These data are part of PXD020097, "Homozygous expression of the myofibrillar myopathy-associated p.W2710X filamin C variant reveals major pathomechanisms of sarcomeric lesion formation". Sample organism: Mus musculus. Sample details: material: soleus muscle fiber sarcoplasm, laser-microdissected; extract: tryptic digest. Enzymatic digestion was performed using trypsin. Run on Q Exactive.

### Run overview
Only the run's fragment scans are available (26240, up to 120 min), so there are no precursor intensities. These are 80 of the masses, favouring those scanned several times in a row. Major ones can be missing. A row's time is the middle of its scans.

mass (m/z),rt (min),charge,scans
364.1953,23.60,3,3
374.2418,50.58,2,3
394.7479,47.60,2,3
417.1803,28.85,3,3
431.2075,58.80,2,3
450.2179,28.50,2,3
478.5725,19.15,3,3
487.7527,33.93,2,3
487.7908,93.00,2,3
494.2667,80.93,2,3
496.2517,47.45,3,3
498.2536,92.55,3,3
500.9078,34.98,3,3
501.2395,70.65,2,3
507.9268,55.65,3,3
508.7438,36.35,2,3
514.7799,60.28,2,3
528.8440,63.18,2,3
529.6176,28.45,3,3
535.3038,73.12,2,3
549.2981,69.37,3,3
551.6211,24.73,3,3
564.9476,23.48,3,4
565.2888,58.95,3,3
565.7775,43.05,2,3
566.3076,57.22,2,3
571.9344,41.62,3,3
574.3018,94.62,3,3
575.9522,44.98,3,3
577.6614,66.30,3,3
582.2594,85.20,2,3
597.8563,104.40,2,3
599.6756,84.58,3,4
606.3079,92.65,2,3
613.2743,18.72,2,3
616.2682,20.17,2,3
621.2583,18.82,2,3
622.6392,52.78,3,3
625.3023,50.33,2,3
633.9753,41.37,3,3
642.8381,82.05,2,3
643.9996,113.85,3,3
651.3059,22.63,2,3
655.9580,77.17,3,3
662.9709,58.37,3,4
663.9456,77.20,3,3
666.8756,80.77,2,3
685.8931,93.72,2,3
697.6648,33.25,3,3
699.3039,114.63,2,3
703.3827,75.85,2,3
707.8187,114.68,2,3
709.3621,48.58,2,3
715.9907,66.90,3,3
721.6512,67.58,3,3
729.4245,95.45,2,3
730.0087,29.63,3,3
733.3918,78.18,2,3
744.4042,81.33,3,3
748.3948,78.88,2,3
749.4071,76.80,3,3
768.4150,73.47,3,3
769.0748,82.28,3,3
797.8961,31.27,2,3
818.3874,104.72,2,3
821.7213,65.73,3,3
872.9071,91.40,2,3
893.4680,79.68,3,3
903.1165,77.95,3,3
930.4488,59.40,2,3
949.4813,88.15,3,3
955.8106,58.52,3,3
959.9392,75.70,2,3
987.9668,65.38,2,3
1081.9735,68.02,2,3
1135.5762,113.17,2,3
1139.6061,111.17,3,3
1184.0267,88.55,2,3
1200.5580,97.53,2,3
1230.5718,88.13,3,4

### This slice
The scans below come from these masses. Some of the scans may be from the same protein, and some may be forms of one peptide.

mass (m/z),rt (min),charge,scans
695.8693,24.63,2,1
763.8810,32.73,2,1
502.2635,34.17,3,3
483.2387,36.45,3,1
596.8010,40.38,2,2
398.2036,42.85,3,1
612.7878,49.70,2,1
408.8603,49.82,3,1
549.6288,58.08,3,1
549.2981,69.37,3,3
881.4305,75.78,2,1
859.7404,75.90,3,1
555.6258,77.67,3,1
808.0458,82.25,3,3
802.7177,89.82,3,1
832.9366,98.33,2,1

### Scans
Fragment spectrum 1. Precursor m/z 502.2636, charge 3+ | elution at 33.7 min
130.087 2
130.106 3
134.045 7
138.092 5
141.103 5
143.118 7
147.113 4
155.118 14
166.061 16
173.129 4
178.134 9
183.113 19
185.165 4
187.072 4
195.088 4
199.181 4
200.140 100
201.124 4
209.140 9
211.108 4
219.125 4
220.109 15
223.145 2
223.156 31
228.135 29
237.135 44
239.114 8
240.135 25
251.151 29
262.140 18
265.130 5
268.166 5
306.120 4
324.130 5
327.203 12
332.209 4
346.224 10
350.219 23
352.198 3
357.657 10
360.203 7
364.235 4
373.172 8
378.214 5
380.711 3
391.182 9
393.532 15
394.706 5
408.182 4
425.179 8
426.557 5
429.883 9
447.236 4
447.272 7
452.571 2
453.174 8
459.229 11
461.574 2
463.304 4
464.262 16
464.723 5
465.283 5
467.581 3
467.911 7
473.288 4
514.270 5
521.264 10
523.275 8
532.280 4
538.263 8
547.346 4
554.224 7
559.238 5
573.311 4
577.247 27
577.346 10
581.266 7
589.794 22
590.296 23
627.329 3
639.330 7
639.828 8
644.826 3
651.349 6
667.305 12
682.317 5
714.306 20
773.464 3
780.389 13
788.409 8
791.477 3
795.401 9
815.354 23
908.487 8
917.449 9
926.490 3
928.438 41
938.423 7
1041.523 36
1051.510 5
Possible sequences: {"NLVHIITHGEEKD": "99%"}
Source protein: Myosin regulatory light chain 2, ventricular/cardiac muscle isoform (Myl2, P51667)
Matched peaks: 134.045 [y1], 262.140 [y2], 391.182 [y3], 577.247 [y5], 714.306 [y6], 357.657 [y6++], 815.354 [y7], 408.182 [y7++], 928.438 [y8], 464.723 [y8++], 1041.523 [y9], 521.264 [y9++], 589.794 [y10++], 393.532 [y10+++], 639.330 [y11++], 426.557 [y11+++], 228.135 [b2], 327.203 [b3], 464.262 [b4], 577.346 [b5], 791.477 [b7], 373.172 [y3-H2O], 559.238 [y5-H2O], 211.108 [b2-NH3], 447.236 [b4-NH3], 773.464 [b7-H2O], 200.140 [a2], 187.072 [int(GE)], 195.088 [int(HG)], 209.140 [int(VH-CO)], 223.156 [int(HI-CO)], 237.135 [int(VH)], 239.114 [int(TH)], 251.151 [int(HI)], 306.120 [int(HGE-H2O)], 324.130 [int(HGE)], 350.219 [int(LVH)], 352.198 [int(ITH)], 364.235 [int(HII)], 425.179 [int(THGE)], 453.174 [int(HGEE)], 463.304 [int(LVHI)], 465.283 [int(HIIT)], 590.296 [y10++ M+1], 639.828 [y11++ M+1]

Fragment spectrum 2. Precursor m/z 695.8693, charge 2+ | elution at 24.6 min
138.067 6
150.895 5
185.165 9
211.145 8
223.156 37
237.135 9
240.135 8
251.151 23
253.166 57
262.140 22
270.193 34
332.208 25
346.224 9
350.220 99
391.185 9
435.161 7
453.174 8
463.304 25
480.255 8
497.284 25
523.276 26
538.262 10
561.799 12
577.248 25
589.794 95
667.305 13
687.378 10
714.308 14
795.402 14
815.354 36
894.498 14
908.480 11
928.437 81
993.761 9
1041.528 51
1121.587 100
Relative to scan 1, the neutral mass is about 114.04 Da lighter. Shared peaks include scan 1's y2, y3, y5, y6, y7, y8, y9 and y10++. Moved by the same mass: scan 1's b4 to 350.220 (b3 here), b5 to 463.304 (b4 here).
Possible sequences: {"LVHIITHGEEKD": "99%"}
Source protein: Myosin regulatory light chain 2, ventricular/cardiac muscle isoform (Myl2, P51667)
Matched peaks: 262.140 [y2], 391.185 [y3], 577.248 [y5], 714.308 [y6], 815.354 [y7], 928.437 [y8], 1041.528 [y9], 589.794 [y10++], 350.220 [b3], 463.304 [b4], 332.208 [b3-H2O], 185.165 [a2], 223.156 [int(HI-CO)], 237.135 [int(VH)], 251.151 [int(HI)], 453.174 [int(HGEE)]

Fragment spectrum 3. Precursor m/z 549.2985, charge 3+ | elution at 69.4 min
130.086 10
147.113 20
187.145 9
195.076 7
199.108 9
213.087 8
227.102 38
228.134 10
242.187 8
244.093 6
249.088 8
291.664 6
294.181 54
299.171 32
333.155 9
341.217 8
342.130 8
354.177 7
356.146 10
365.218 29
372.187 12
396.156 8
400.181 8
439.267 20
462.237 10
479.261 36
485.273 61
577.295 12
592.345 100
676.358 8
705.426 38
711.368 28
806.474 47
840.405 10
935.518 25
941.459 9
Possible sequences: {"LKGADPEETILNAFK": "99%"}
Source protein: Myosin regulatory light chain 2, ventricular/cardiac muscle isoform (Myl2, P51667)
Matched peaks: 147.113 [y1], 294.181 [y2], 365.218 [y3], 479.261 [y4], 592.345 [y5], 705.426 [y6], 806.474 [y7], 935.518 [y8], 242.187 [b2], 485.273 [b5], 291.664 [b6++], 711.368 [b7], 840.405 [b8], 941.459 [b9], 130.086 [y1-NH3], 462.237 [y4-NH3], 199.108 [int(PE-CO)], 213.087 [int(DP)], 227.102 [int(PE)], 228.134 [int(LN)], 244.093 [int(GAD)], 299.171 [int(LNA)], 333.155 [int(NAF)], 341.217 [int(ILN)], 342.130 [int(DPE)], 356.146 [int(PEE)], 372.187 [int(KGAD)]

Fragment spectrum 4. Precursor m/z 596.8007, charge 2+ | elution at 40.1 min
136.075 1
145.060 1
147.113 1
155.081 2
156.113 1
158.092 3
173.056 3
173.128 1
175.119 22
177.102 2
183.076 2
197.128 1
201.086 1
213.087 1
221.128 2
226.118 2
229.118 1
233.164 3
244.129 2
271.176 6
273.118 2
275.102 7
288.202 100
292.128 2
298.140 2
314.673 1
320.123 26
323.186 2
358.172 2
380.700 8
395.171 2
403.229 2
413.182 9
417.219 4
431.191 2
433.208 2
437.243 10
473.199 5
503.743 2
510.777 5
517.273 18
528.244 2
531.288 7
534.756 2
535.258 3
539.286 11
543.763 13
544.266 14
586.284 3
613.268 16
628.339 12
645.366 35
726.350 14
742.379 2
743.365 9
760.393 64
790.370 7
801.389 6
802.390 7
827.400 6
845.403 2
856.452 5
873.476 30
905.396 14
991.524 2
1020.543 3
Possible sequences: {"DGFIDKNDLR": "99%"}
Source protein: Myosin regulatory light chain 2, ventricular/cardiac muscle isoform (Myl2, P51667)
Matched peaks: 175.119 [y1], 288.202 [y2], 403.229 [y3], 517.273 [y4], 645.366 [y5], 323.186 [y5++], 760.393 [y6], 380.700 [y6++], 873.476 [y7], 437.243 [y7++], 1020.543 [y8], 510.777 [y8++], 539.286 [y9++], 173.056 [b2], 320.123 [b3], 433.208 [b4], 790.370 [b7], 905.396 [b8], 158.092 [y1-NH3], 271.176 [y2-NH3], 628.339 [y5-NH3], 314.673 [y5-NH3++], 742.379 [y6-H2O], 743.365 [y6-NH3], 856.452 [y7-NH3], 145.060 [a2], 292.128 [a3], 229.118 [int(ID)], 244.129 [int(DK)], 358.172 [int(DKN)], 473.199 [int(DKND)]

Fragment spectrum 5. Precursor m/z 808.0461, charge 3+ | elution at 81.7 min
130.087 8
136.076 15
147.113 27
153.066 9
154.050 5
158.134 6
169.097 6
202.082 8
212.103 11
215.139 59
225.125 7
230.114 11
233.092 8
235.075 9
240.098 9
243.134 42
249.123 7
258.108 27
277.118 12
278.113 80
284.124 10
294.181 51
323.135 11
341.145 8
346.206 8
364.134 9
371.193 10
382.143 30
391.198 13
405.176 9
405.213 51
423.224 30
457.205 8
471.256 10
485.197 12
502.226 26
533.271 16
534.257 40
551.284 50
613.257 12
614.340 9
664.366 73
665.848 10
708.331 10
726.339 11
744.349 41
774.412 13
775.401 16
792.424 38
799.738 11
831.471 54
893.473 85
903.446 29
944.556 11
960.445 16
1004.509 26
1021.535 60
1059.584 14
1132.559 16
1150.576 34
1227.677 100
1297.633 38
Possible sequences: {"IEGGSSNVFSM[+15.9949]FEQTQIQEFK": "99%"}
Source protein: Myosin regulatory light chain 2, ventricular/cardiac muscle isoform (Myl2, P51667)
Matched peaks: 147.113 [y1], 294.181 [y2], 423.224 [y3], 551.284 [y4], 664.366 [y5], 792.424 [y6], 893.473 [y7], 1021.535 [y8], 1150.576 [y9], 1297.633 [y10], 708.331 [y18+++], 243.134 [b2], 744.349 [b8], 130.087 [y1-NH3], 405.213 [y3-H2O], 533.271 [y4-H2O], 534.257 [y4-NH3], 774.412 [y6-H2O], 775.401 [y6-NH3], 1004.509 [y8-NH3], 1132.559 [y9-H2O], 225.125 [b2-H2O], 726.339 [b8-H2O], 960.445 [b10-H2O], 215.139 [a2], 202.082 [int(SN)], 212.103 [int(QT-H2O)], 230.114 [int(QT)], 235.075 [int(SM[+15.9949])], 240.098 [int(EQ-H2O)], 249.123 [int(FE-CO)], 258.108 [int(EQ)], 277.118 [int(FE)], 364.134 [int(FSM[+15.9949]-H2O)], 371.193 [int(IQE)], 382.143 [int(FSM[+15.9949])], 405.176 [int(FEQ)], 471.256 [int(QTQI)]

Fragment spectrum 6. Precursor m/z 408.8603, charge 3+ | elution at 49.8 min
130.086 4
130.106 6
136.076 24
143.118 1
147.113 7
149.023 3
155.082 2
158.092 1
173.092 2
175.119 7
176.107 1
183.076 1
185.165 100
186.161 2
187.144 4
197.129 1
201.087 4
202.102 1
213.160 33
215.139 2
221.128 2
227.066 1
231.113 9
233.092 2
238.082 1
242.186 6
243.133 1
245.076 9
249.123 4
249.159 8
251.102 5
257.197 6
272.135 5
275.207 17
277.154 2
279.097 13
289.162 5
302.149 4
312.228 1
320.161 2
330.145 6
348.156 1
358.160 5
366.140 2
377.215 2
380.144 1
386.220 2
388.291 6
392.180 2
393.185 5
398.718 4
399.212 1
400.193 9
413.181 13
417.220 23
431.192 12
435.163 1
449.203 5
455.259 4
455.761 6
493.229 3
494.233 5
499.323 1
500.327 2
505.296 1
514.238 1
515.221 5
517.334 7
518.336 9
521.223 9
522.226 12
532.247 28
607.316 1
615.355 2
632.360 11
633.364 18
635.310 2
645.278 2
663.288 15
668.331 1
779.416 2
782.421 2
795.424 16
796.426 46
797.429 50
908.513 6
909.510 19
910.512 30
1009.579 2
Possible sequences: {"EAFTIMDQNR": "99%"}
Source protein: Myosin regulatory light chain 2, ventricular/cardiac muscle isoform (Myl2, P51667) (or a close relative)
Matched peaks: 175.119 [y1], 289.162 [y2], 417.220 [y3], 532.247 [y4], 663.288 [y5], 201.087 [b2], 348.156 [b3], 449.203 [b4], 158.092 [y1-NH3], 272.135 [y2-NH3], 399.212 [y3-H2O], 400.193 [y3-NH3], 514.238 [y4-H2O], 515.221 [y4-NH3], 645.278 [y5-H2O], 183.076 [b2-H2O], 330.145 [b3-H2O], 431.192 [b4-H2O], 173.092 [a2], 320.161 [a3]

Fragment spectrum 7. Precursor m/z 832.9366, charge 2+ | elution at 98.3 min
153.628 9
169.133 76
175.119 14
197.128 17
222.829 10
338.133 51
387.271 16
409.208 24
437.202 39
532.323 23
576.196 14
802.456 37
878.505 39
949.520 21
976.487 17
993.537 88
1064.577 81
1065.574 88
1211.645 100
Possible sequences: {"QEPVFADTNLYVLR": "90%"}
Source protein: Histone-lysine N-methyltransferase Smyd1 (Smyd1, P97443)
Matched peaks: 175.119 [y1], 387.271 [y3], 878.505 [y7], 993.537 [y8], 1064.577 [y9], 1211.645 [y10], 532.323 [y4-H2O], 338.133 [b3-NH3], 437.202 [b4-NH3], 169.133 [int(PV-CO)], 197.128 [int(PV)], 1065.574 [y9 M+1]

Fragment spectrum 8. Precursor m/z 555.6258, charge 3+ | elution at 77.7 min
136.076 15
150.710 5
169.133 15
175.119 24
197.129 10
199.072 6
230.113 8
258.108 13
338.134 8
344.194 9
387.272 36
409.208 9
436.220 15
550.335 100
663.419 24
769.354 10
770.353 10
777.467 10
Possible sequences: {"QEPVFADTNLYVLR": "90%"}
Source protein: Histone-lysine N-methyltransferase Smyd1 (Smyd1, P97443)
Matched peaks: 175.119 [y1], 387.272 [y3], 550.335 [y4], 663.419 [y5], 777.467 [y6], 258.108 [b2], 338.134 [b3-NH3], 436.220 [b4-H2O], 769.354 [b7-H2O], 230.113 [a2], 169.133 [int(PV-CO)], 197.129 [int(PV)], 344.194 [int(PVF)], 136.076 [imm. Y]

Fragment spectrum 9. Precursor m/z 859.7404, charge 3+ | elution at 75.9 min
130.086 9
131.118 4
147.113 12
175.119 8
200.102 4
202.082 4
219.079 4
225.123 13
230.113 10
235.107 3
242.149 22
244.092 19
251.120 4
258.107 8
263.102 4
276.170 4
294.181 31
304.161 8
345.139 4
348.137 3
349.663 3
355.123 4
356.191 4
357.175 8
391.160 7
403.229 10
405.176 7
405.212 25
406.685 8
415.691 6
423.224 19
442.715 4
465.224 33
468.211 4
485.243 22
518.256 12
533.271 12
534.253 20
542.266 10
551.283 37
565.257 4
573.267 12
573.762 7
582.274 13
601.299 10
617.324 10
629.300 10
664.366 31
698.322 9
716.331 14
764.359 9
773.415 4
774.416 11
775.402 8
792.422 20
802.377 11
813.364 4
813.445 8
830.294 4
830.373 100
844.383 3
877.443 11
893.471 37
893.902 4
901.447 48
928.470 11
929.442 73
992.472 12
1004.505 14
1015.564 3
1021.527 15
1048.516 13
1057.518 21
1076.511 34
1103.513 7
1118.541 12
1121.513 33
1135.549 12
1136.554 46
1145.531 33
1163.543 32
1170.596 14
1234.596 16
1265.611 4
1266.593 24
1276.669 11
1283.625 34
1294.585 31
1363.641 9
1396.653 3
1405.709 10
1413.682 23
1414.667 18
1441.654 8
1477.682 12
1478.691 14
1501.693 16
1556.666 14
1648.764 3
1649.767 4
Possible sequences: {"RAGAEGSSNVFSMFDQTQIQEFK": "99%"}
Source protein: Myosin regulatory light chain 11 (Myl11, P97457)
Matched peaks: 147.113 [y1], 294.181 [y2], 423.224 [y3], 551.283 [y4], 664.366 [y5], 792.422 [y6], 893.471 [y7], 1021.527 [y8], 1136.554 [y9], 1283.625 [y10], 1414.667 [y11], 1501.693 [y12], 1648.764 [y13], 485.243 [b5], 542.266 [b6], 629.300 [b7], 716.331 [b8], 830.373 [b9], 415.691 [b9++], 929.442 [b10], 465.224 [b10++], 1076.511 [b11], 1163.543 [b12], 582.274 [b12++], 1294.585 [b13], 1441.654 [b14], 1556.666 [b15], 130.086 [y1-NH3], 276.170 [y2-H2O], 405.212 [y3-H2O], 533.271 [y4-H2O], 534.253 [y4-NH3], 774.416 [y6-H2O], 775.402 [y6-NH3], 1004.505 [y8-NH3], 1118.541 [y9-H2O], 1265.611 [y10-H2O], 1266.593 [y10-NH3], 1396.653 [y11-H2O], 698.322 [b8-H2O], 349.663 [b8-H2O++], 406.685 [b9-H2O++], 1145.531 [b12-H2O], 573.267 [b12-H2O++], 573.762 [b12-NH3++], 802.377 [a9], 901.447 [a10], 1048.516 [a11], 1135.549 [a12], 200.102 [int(AGA)], 202.082 [int(SN)], 219.079 [int(SM)], 230.113 [int(QT)], 235.107 [int(FS)], 244.092 [int(DQ)], 258.107 [int(QE)], 263.102 [int(FD)], 345.139 [int(DQT)], 391.160 [int(FDQ)], 405.176 [int(QEF)], 1649.767 [y13 M+1]
Probably mixed in: LQNEIEDLM[+15.9949]VDVER, 2+, precursor 859.92. Ions: 175.119 [y1], 242.149 [b2], 304.161 [y2], 356.191 [b3], 403.229 [y3], 518.256 [y4], 617.324 [y5], 764.359 [y6], 877.443 [y7], 992.472 [y8], 1121.513 [y9], 1234.596 [y10], 1363.641 [y11], 1477.682 [y12]

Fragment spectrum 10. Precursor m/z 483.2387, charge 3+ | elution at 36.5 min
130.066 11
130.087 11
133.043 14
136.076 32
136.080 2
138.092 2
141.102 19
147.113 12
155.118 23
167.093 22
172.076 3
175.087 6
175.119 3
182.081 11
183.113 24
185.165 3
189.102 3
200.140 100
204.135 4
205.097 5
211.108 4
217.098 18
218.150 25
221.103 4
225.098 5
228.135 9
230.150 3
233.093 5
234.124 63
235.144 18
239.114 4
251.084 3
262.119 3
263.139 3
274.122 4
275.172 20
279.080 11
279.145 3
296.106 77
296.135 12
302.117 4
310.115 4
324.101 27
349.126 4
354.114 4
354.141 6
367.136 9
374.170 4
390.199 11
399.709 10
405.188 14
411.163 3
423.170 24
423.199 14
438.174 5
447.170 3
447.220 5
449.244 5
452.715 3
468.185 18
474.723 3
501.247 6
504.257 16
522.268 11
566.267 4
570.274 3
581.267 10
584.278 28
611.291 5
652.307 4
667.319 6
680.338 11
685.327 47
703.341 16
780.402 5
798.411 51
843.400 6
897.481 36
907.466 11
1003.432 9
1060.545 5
Possible sequences: {"NIC[+57.0215]YVITHGD[+57.0215]AK": "55%", "NIC[+57.0215]YVITH[+57.0215]GDAK": "15%"}
These differ only in where the modification sits.
Source protein: Myosin regulatory light chain 11 (Myl11, P97457), if the peptide is right
Matched peaks, taking the likeliest candidate: 147.113 [y1], 218.150 [y2], 390.199 [y3], 447.220 [y4], 584.278 [y5], 685.327 [y6], 798.411 [y7], 399.709 [y7++], 897.481 [y8], 449.244 [y8++], 1060.545 [y9], 228.135 [b2], 501.247 [b8++], 130.087 [y1-NH3], 566.267 [y5-H2O], 780.402 [y7-H2O], 211.108 [b2-NH3], 200.140 [a2], 296.135 [int(THG)], 367.136 [int(HGD[+57.0215])], 423.170 [int(C[+57.0215]YV)], 438.174 [int(HGD[+57.0215]A)], 468.185 [int(THGD[+57.0215])], 133.043 [imm. C(cam)], 136.076 [imm. Y]

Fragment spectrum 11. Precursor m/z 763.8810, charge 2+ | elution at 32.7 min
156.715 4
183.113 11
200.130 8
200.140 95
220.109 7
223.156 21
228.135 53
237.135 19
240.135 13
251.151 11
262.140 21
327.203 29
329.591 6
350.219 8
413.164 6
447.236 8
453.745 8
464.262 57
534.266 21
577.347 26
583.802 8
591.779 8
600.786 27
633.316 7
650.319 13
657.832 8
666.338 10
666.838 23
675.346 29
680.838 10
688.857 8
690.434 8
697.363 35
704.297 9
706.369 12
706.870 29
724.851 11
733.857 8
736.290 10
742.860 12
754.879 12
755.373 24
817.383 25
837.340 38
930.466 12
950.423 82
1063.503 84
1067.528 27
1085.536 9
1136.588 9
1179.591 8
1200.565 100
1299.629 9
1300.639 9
Compared with scan 1, the neutral mass is about 21.98 Da heavier. The peaks in common include scan 1's b2, b3, b4, b5 and y2. Moved by the same mass: scan 1's y3 to 413.164, y6 to 736.290, y7 to 837.340, y8 to 950.423, y9 to 1063.503.
Possible sequences: {"NLVHIITHGEEKD plus a sodium ion in place of a proton (+21.982 Da), site not determined": "90%"}
Source protein: Myosin regulatory light chain 2, ventricular/cardiac muscle isoform (Myl2, P51667)
Matched peaks: 262.140 [y2], 413.164 [y3], 736.290 [y6], 837.340 [y7], 950.423 [y8], 1063.503 [y9], 1200.565 [y10], 600.786 [y10++], 1299.629 [y11], 650.319 [y11++], 706.870 [y12++], 228.135 [b2], 327.203 [b3], 464.262 [b4], 577.347 [b5], 690.434 [b6], 633.316 [b11++], 697.363 [b12++], 591.779 [y10-H2O++], 447.236 [b4-NH3], 688.857 [b12-NH3++], 200.140 [a2], 754.879 [precursor-H2O++], 755.373 [precursor-NH3++], 223.156 [int(HI-CO)], 237.135 [int(VH)], 251.151 [int(HI)], 350.219 [int(LVH)], 1300.639 [y11 M+1]

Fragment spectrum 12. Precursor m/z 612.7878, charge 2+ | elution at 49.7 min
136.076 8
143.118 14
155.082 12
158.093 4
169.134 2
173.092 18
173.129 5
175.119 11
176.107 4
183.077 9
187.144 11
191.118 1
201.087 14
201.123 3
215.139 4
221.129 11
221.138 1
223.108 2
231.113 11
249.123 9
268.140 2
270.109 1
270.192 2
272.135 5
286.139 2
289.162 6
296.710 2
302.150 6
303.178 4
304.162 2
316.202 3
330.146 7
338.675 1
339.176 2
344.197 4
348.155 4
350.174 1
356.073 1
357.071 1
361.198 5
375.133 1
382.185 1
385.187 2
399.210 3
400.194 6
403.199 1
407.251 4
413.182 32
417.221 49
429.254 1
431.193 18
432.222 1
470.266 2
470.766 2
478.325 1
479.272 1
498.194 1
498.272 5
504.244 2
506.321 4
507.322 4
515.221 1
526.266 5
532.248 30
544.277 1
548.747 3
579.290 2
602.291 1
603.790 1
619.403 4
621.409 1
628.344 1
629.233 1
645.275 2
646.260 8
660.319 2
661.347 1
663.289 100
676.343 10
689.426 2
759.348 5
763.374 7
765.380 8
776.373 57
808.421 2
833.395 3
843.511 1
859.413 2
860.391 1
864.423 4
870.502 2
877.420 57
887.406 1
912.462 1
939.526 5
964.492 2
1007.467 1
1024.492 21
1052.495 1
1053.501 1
The same neutral mass as scan 6, in a different charge state and at about the same time. Recurring here: that scan's b2, b3, y1, y2, y3, y4 and y5.
Possible sequences: {"EAFTIMDQNR": "99%"}
Source protein: Myosin regulatory light chain 2, ventricular/cardiac muscle isoform (Myl2, P51667) (or a close relative)
Matched peaks: 175.119 [y1], 289.162 [y2], 417.221 [y3], 532.248 [y4], 663.289 [y5], 776.373 [y6], 877.420 [y7], 1024.492 [y8], 201.087 [b2], 348.155 [b3], 158.093 [y1-NH3], 272.135 [y2-NH3], 399.210 [y3-H2O], 400.194 [y3-NH3], 515.221 [y4-NH3], 645.275 [y5-H2O], 646.260 [y5-NH3], 759.348 [y6-NH3], 859.413 [y7-H2O], 860.391 [y7-NH3], 1007.467 [y8-NH3], 183.077 [b2-H2O], 330.146 [b3-H2O], 431.193 [b4-H2O], 544.277 [b5-H2O], 173.092 [a2], 187.144 [int(TI-CO)], 215.139 [int(TI)], 221.129 [int(FT-CO)], 231.113 [int(FT-H2O)], 249.123 [int(FT)], 375.133 [int(MDQ)]
Probably mixed in: IRHVISYSLSPFEQR, 3+, precursor 611.33. Ions: 270.192 [b2], 303.178 [y2], 407.251 [b3], 432.222 [y3], 506.321 [b4], 579.290 [y4], 619.403 [b5], 676.343 [y5], 763.374 [y6]

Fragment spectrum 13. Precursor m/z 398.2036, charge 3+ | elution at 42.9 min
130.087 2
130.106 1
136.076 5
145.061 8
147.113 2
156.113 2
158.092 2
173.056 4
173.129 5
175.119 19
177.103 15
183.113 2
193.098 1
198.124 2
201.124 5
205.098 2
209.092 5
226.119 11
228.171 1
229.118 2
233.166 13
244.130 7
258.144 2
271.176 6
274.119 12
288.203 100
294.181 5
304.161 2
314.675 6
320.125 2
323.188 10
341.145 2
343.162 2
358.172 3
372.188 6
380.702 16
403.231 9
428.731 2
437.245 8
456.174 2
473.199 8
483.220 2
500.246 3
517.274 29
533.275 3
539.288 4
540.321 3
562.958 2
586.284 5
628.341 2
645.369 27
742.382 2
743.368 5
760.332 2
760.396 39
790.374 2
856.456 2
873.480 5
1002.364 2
Same neutral mass as scan 4, at another charge, but 3 min later. Recurring here: that scan's y4, y5, y5++, y6, y6++, y7, y7++ and y9++.
Possible sequences: {"DGFIDKNDLR": "99%"}
Source protein: Myosin regulatory light chain 2, ventricular/cardiac muscle isoform (Myl2, P51667)
Matched peaks: 175.119 [y1], 288.203 [y2], 403.231 [y3], 517.274 [y4], 645.369 [y5], 323.188 [y5++], 760.396 [y6], 380.702 [y6++], 873.480 [y7], 437.245 [y7++], 539.288 [y9++], 173.056 [b2], 320.125 [b3], 790.374 [b7], 158.092 [y1-NH3], 271.176 [y2-NH3], 500.246 [y4-NH3], 628.341 [y5-NH3], 314.675 [y5-NH3++], 742.382 [y6-H2O], 743.368 [y6-NH3], 372.188 [y6-NH3++], 856.456 [y7-NH3], 428.731 [y7-NH3++], 145.061 [a2], 177.103 [int(GF-CO)], 201.124 [int(ID-CO)], 205.098 [int(GF)], 229.118 [int(ID)], 244.130 [int(DK)], 343.162 [int(NDL)], 358.172 [int(DKN)], 473.199 [int(DKND)]

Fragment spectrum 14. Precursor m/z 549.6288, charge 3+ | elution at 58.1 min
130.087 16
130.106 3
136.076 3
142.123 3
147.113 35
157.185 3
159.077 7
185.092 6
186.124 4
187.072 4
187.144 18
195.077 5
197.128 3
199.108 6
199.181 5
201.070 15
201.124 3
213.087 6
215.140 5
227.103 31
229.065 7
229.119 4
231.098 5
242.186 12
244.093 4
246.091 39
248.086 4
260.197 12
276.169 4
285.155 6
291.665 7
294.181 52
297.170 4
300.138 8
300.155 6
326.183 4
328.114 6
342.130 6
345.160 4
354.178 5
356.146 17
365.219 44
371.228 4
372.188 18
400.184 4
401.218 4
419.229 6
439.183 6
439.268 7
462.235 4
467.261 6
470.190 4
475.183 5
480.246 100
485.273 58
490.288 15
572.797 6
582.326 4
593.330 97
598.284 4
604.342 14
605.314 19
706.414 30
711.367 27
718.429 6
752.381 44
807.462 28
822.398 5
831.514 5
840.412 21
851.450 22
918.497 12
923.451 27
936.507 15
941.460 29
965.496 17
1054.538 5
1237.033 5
Relative to scan 3, the neutral mass is about 0.99 Da heavier. Shared peaks include scan 3's b5, b6++, b7, b8, b9, y1, y2 and y3. Moved by the same mass: that scan's y4 to 480.246, y5 to 593.330, y6 to 706.414, y7 to 807.462, y8 to 936.507.
Possible sequences: {"LKGADPEETILN[+0.9840]AFK": "99%"}
Source protein: Myosin regulatory light chain 2, ventricular/cardiac muscle isoform (Myl2, P51667)
Matched peaks: 147.113 [y1], 294.181 [y2], 365.219 [y3], 480.246 [y4], 593.330 [y5], 297.170 [y5++], 706.414 [y6], 807.462 [y7], 936.507 [y8], 242.186 [b2], 485.273 [b5], 582.326 [b6], 291.665 [b6++], 711.367 [b7], 840.412 [b8], 941.460 [b9], 1054.538 [b10], 130.087 [y1-NH3], 276.169 [y2-H2O], 462.235 [y4-H2O], 918.497 [y8-H2O], 572.797 [y10-H2O++], 467.261 [b5-H2O], 822.398 [b8-H2O], 923.451 [b9-H2O], 159.077 [int(AD-CO)], 185.092 [int(DP-CO)], 186.124 [int(KG)], 187.072 [int(AD)], 187.144 [int(TI-CO)], 197.128 [int(TI-H2O)], 199.108 [int(PE-CO)], 201.124 [int(LN[+0.9840]-CO)], 213.087 [int(DP)], 215.140 [int(TI)], 227.103 [int(PE)], 229.119 [int(LN[+0.9840])], 231.098 [int(ET)], 244.093 [int(GAD)], 300.155 [int(LN[+0.9840]A)], 342.130 [int(DPE)], 356.146 [int(PEE)], 372.188 [int(KGAD)]

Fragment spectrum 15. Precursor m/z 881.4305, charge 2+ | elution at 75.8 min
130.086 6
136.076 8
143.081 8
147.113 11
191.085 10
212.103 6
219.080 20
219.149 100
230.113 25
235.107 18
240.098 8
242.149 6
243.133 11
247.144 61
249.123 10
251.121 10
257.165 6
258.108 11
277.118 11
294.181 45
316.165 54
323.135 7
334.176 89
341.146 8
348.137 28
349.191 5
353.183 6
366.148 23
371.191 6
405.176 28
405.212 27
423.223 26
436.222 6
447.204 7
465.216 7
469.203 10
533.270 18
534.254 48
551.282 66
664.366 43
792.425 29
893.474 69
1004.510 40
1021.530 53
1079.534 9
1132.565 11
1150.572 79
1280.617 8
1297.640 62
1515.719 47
Relative to scan 5, this peptide measures about 660.27 Da lighter. The peaks in common include that scan's y3, y4, y5, y6, y7, y8, y9 and y10.
Possible sequences: {"VFSMFEQTQIQEFK": "99%"}
Source protein: Myosin regulatory light chain 2, ventricular/cardiac muscle isoform (Myl2, P51667)
Matched peaks: 147.113 [y1], 294.181 [y2], 423.223 [y3], 551.282 [y4], 664.366 [y5], 792.425 [y6], 893.474 [y7], 1021.530 [y8], 1150.572 [y9], 1297.640 [y10], 1515.719 [y12], 247.144 [b2], 334.176 [b3], 465.216 [b4], 130.086 [y1-NH3], 405.212 [y3-H2O], 533.270 [y4-H2O], 534.254 [y4-NH3], 1004.510 [y8-NH3], 1132.565 [y9-H2O], 1280.617 [y10-NH3], 316.165 [b3-H2O], 447.204 [b4-H2O], 219.149 [a2], 191.085 [int(SM-CO)], 212.103 [int(QT-H2O)], 219.080 [int(SM)], 230.113 [int(QT)], 235.107 [int(FS)], 240.098 [int(EQ-H2O)], 242.149 [int(QI)], 249.123 [int(FE-CO)], 258.108 [int(EQ)], 277.118 [int(FE)], 348.137 [int(FSM-H2O)], 353.183 [int(IQE-H2O)], 366.148 [int(FSM)], 371.191 [int(IQE)], 405.176 [int(FEQ)]

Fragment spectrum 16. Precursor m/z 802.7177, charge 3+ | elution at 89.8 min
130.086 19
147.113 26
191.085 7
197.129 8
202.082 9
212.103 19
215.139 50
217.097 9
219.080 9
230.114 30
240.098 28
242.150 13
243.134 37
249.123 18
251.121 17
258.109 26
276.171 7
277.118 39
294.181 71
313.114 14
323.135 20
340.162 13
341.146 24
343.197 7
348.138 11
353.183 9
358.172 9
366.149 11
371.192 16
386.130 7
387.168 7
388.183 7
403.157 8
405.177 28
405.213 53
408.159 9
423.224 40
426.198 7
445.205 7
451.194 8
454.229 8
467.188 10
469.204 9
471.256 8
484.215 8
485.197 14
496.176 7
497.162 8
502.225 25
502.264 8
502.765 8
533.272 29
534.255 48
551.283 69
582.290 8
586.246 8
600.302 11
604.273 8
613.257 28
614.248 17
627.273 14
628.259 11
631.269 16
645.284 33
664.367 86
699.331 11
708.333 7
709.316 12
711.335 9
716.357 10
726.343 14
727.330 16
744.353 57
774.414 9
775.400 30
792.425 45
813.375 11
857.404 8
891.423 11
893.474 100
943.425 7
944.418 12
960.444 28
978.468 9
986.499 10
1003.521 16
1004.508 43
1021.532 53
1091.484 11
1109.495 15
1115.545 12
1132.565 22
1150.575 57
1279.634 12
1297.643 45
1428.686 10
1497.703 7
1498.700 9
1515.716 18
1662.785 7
Against scan 5, the neutral mass is about 15.99 Da lighter. Recurring here: that scan's y3, y4, y5, y6, y7, y8, y9 and y10.
Possible sequences: {"IEGGSSNVFSMFEQTQIQEFK": "99%"}
Source protein: Myosin regulatory light chain 2, ventricular/cardiac muscle isoform (Myl2, P51667)
Matched peaks: 147.113 [y1], 294.181 [y2], 423.224 [y3], 551.283 [y4], 664.367 [y5], 792.425 [y6], 893.474 [y7], 1021.532 [y8], 1150.575 [y9], 1297.643 [y10], 1428.686 [y11], 1515.716 [y12], 1662.785 [y13], 243.134 [b2], 645.284 [b7], 744.353 [b8], 891.423 [b9], 1109.495 [b11], 130.086 [y1-NH3], 276.171 [y2-H2O], 405.213 [y3-H2O], 533.272 [y4-H2O], 534.255 [y4-NH3], 774.414 [y6-H2O], 775.400 [y6-NH3], 1003.521 [y8-H2O], 1004.508 [y8-NH3], 502.264 [y8-H2O++], 1132.565 [y9-H2O], 1279.634 [y10-H2O], 1497.703 [y12-H2O], 1498.700 [y12-NH3], 426.198 [b5-H2O], 627.273 [b7-H2O], 628.259 [b7-NH3], 726.343 [b8-H2O], 727.330 [b8-NH3], 960.444 [b10-H2O], 1091.484 [b11-H2O], 215.139 [a2], 716.357 [a8], 191.085 [int(SM-CO)], 202.082 [int(SN)], 212.103 [int(QT-H2O)], 219.080 [int(SM)], 230.114 [int(QT)], 240.098 [int(EQ-H2O)], 242.150 [int(QI)], 249.123 [int(FE-CO)], 258.109 [int(EQ)], 277.118 [int(FE)], 340.162 [int(QTQ-H2O)], 343.197 [int(TQI)], 348.138 [int(FSM-H2O)], 353.183 [int(IQE-H2O)], 358.172 [int(QTQ)], 366.149 [int(FSM)], 371.192 [int(IQE)], 387.168 [int(FEQ-H2O)], 388.183 [int(SSNV)], 405.177 [int(FEQ)], 408.159 [int(MFE)], 471.256 [int(QTQI)], 502.765 [y8-H2O++ M+1]

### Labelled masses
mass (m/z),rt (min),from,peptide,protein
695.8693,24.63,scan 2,LVHIITHGEEKD,Myl2
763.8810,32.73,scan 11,"NLVHIITHGEEKD, carrying a sodium ion in place of a proton (+21.982 Da) at an undetermined site",Myl2
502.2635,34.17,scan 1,NLVHIITHGEEKD,Myl2
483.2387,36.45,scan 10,NIC[+57.0215]YVITHGD[+57.0215]AK (uncertain),"Myl11, if the peptide is right"
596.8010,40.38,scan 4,DGFIDKNDLR,Myl2
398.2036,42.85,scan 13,DGFIDKNDLR,Myl2
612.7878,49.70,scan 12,EAFTIMDQNR,Myl2 (or a close relative)
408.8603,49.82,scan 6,EAFTIMDQNR,Myl2 (or a close relative)
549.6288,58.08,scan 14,LKGADPEETILN[+0.9840]AFK,Myl2
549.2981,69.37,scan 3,LKGADPEETILNAFK,Myl2
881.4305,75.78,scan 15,VFSMFEQTQIQEFK,Myl2
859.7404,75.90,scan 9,RAGAEGSSNVFSMFDQTQIQEFK,Myl11
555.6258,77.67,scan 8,QEPVFADTNLYVLR,Smyd1
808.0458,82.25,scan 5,IEGGSSNVFSM[+15.9949]FEQTQIQEFK,Myl2
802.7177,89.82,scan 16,IEGGSSNVFSMFEQTQIQEFK,Myl2
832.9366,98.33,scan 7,QEPVFADTNLYVLR,Smyd1

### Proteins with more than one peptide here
- Scans 1, 2, 3, 4, 5, 6, 11, 12, 13, 14, 15 and 16: 7 peptides of Myosin regulatory light chain 2, ventricular/cardiac muscle isoform (Myl2, P51667). These scans cover residues 10-50, 90-104 and 154-166 of its 166 residues. 1 of the peptides could also come from a close relative.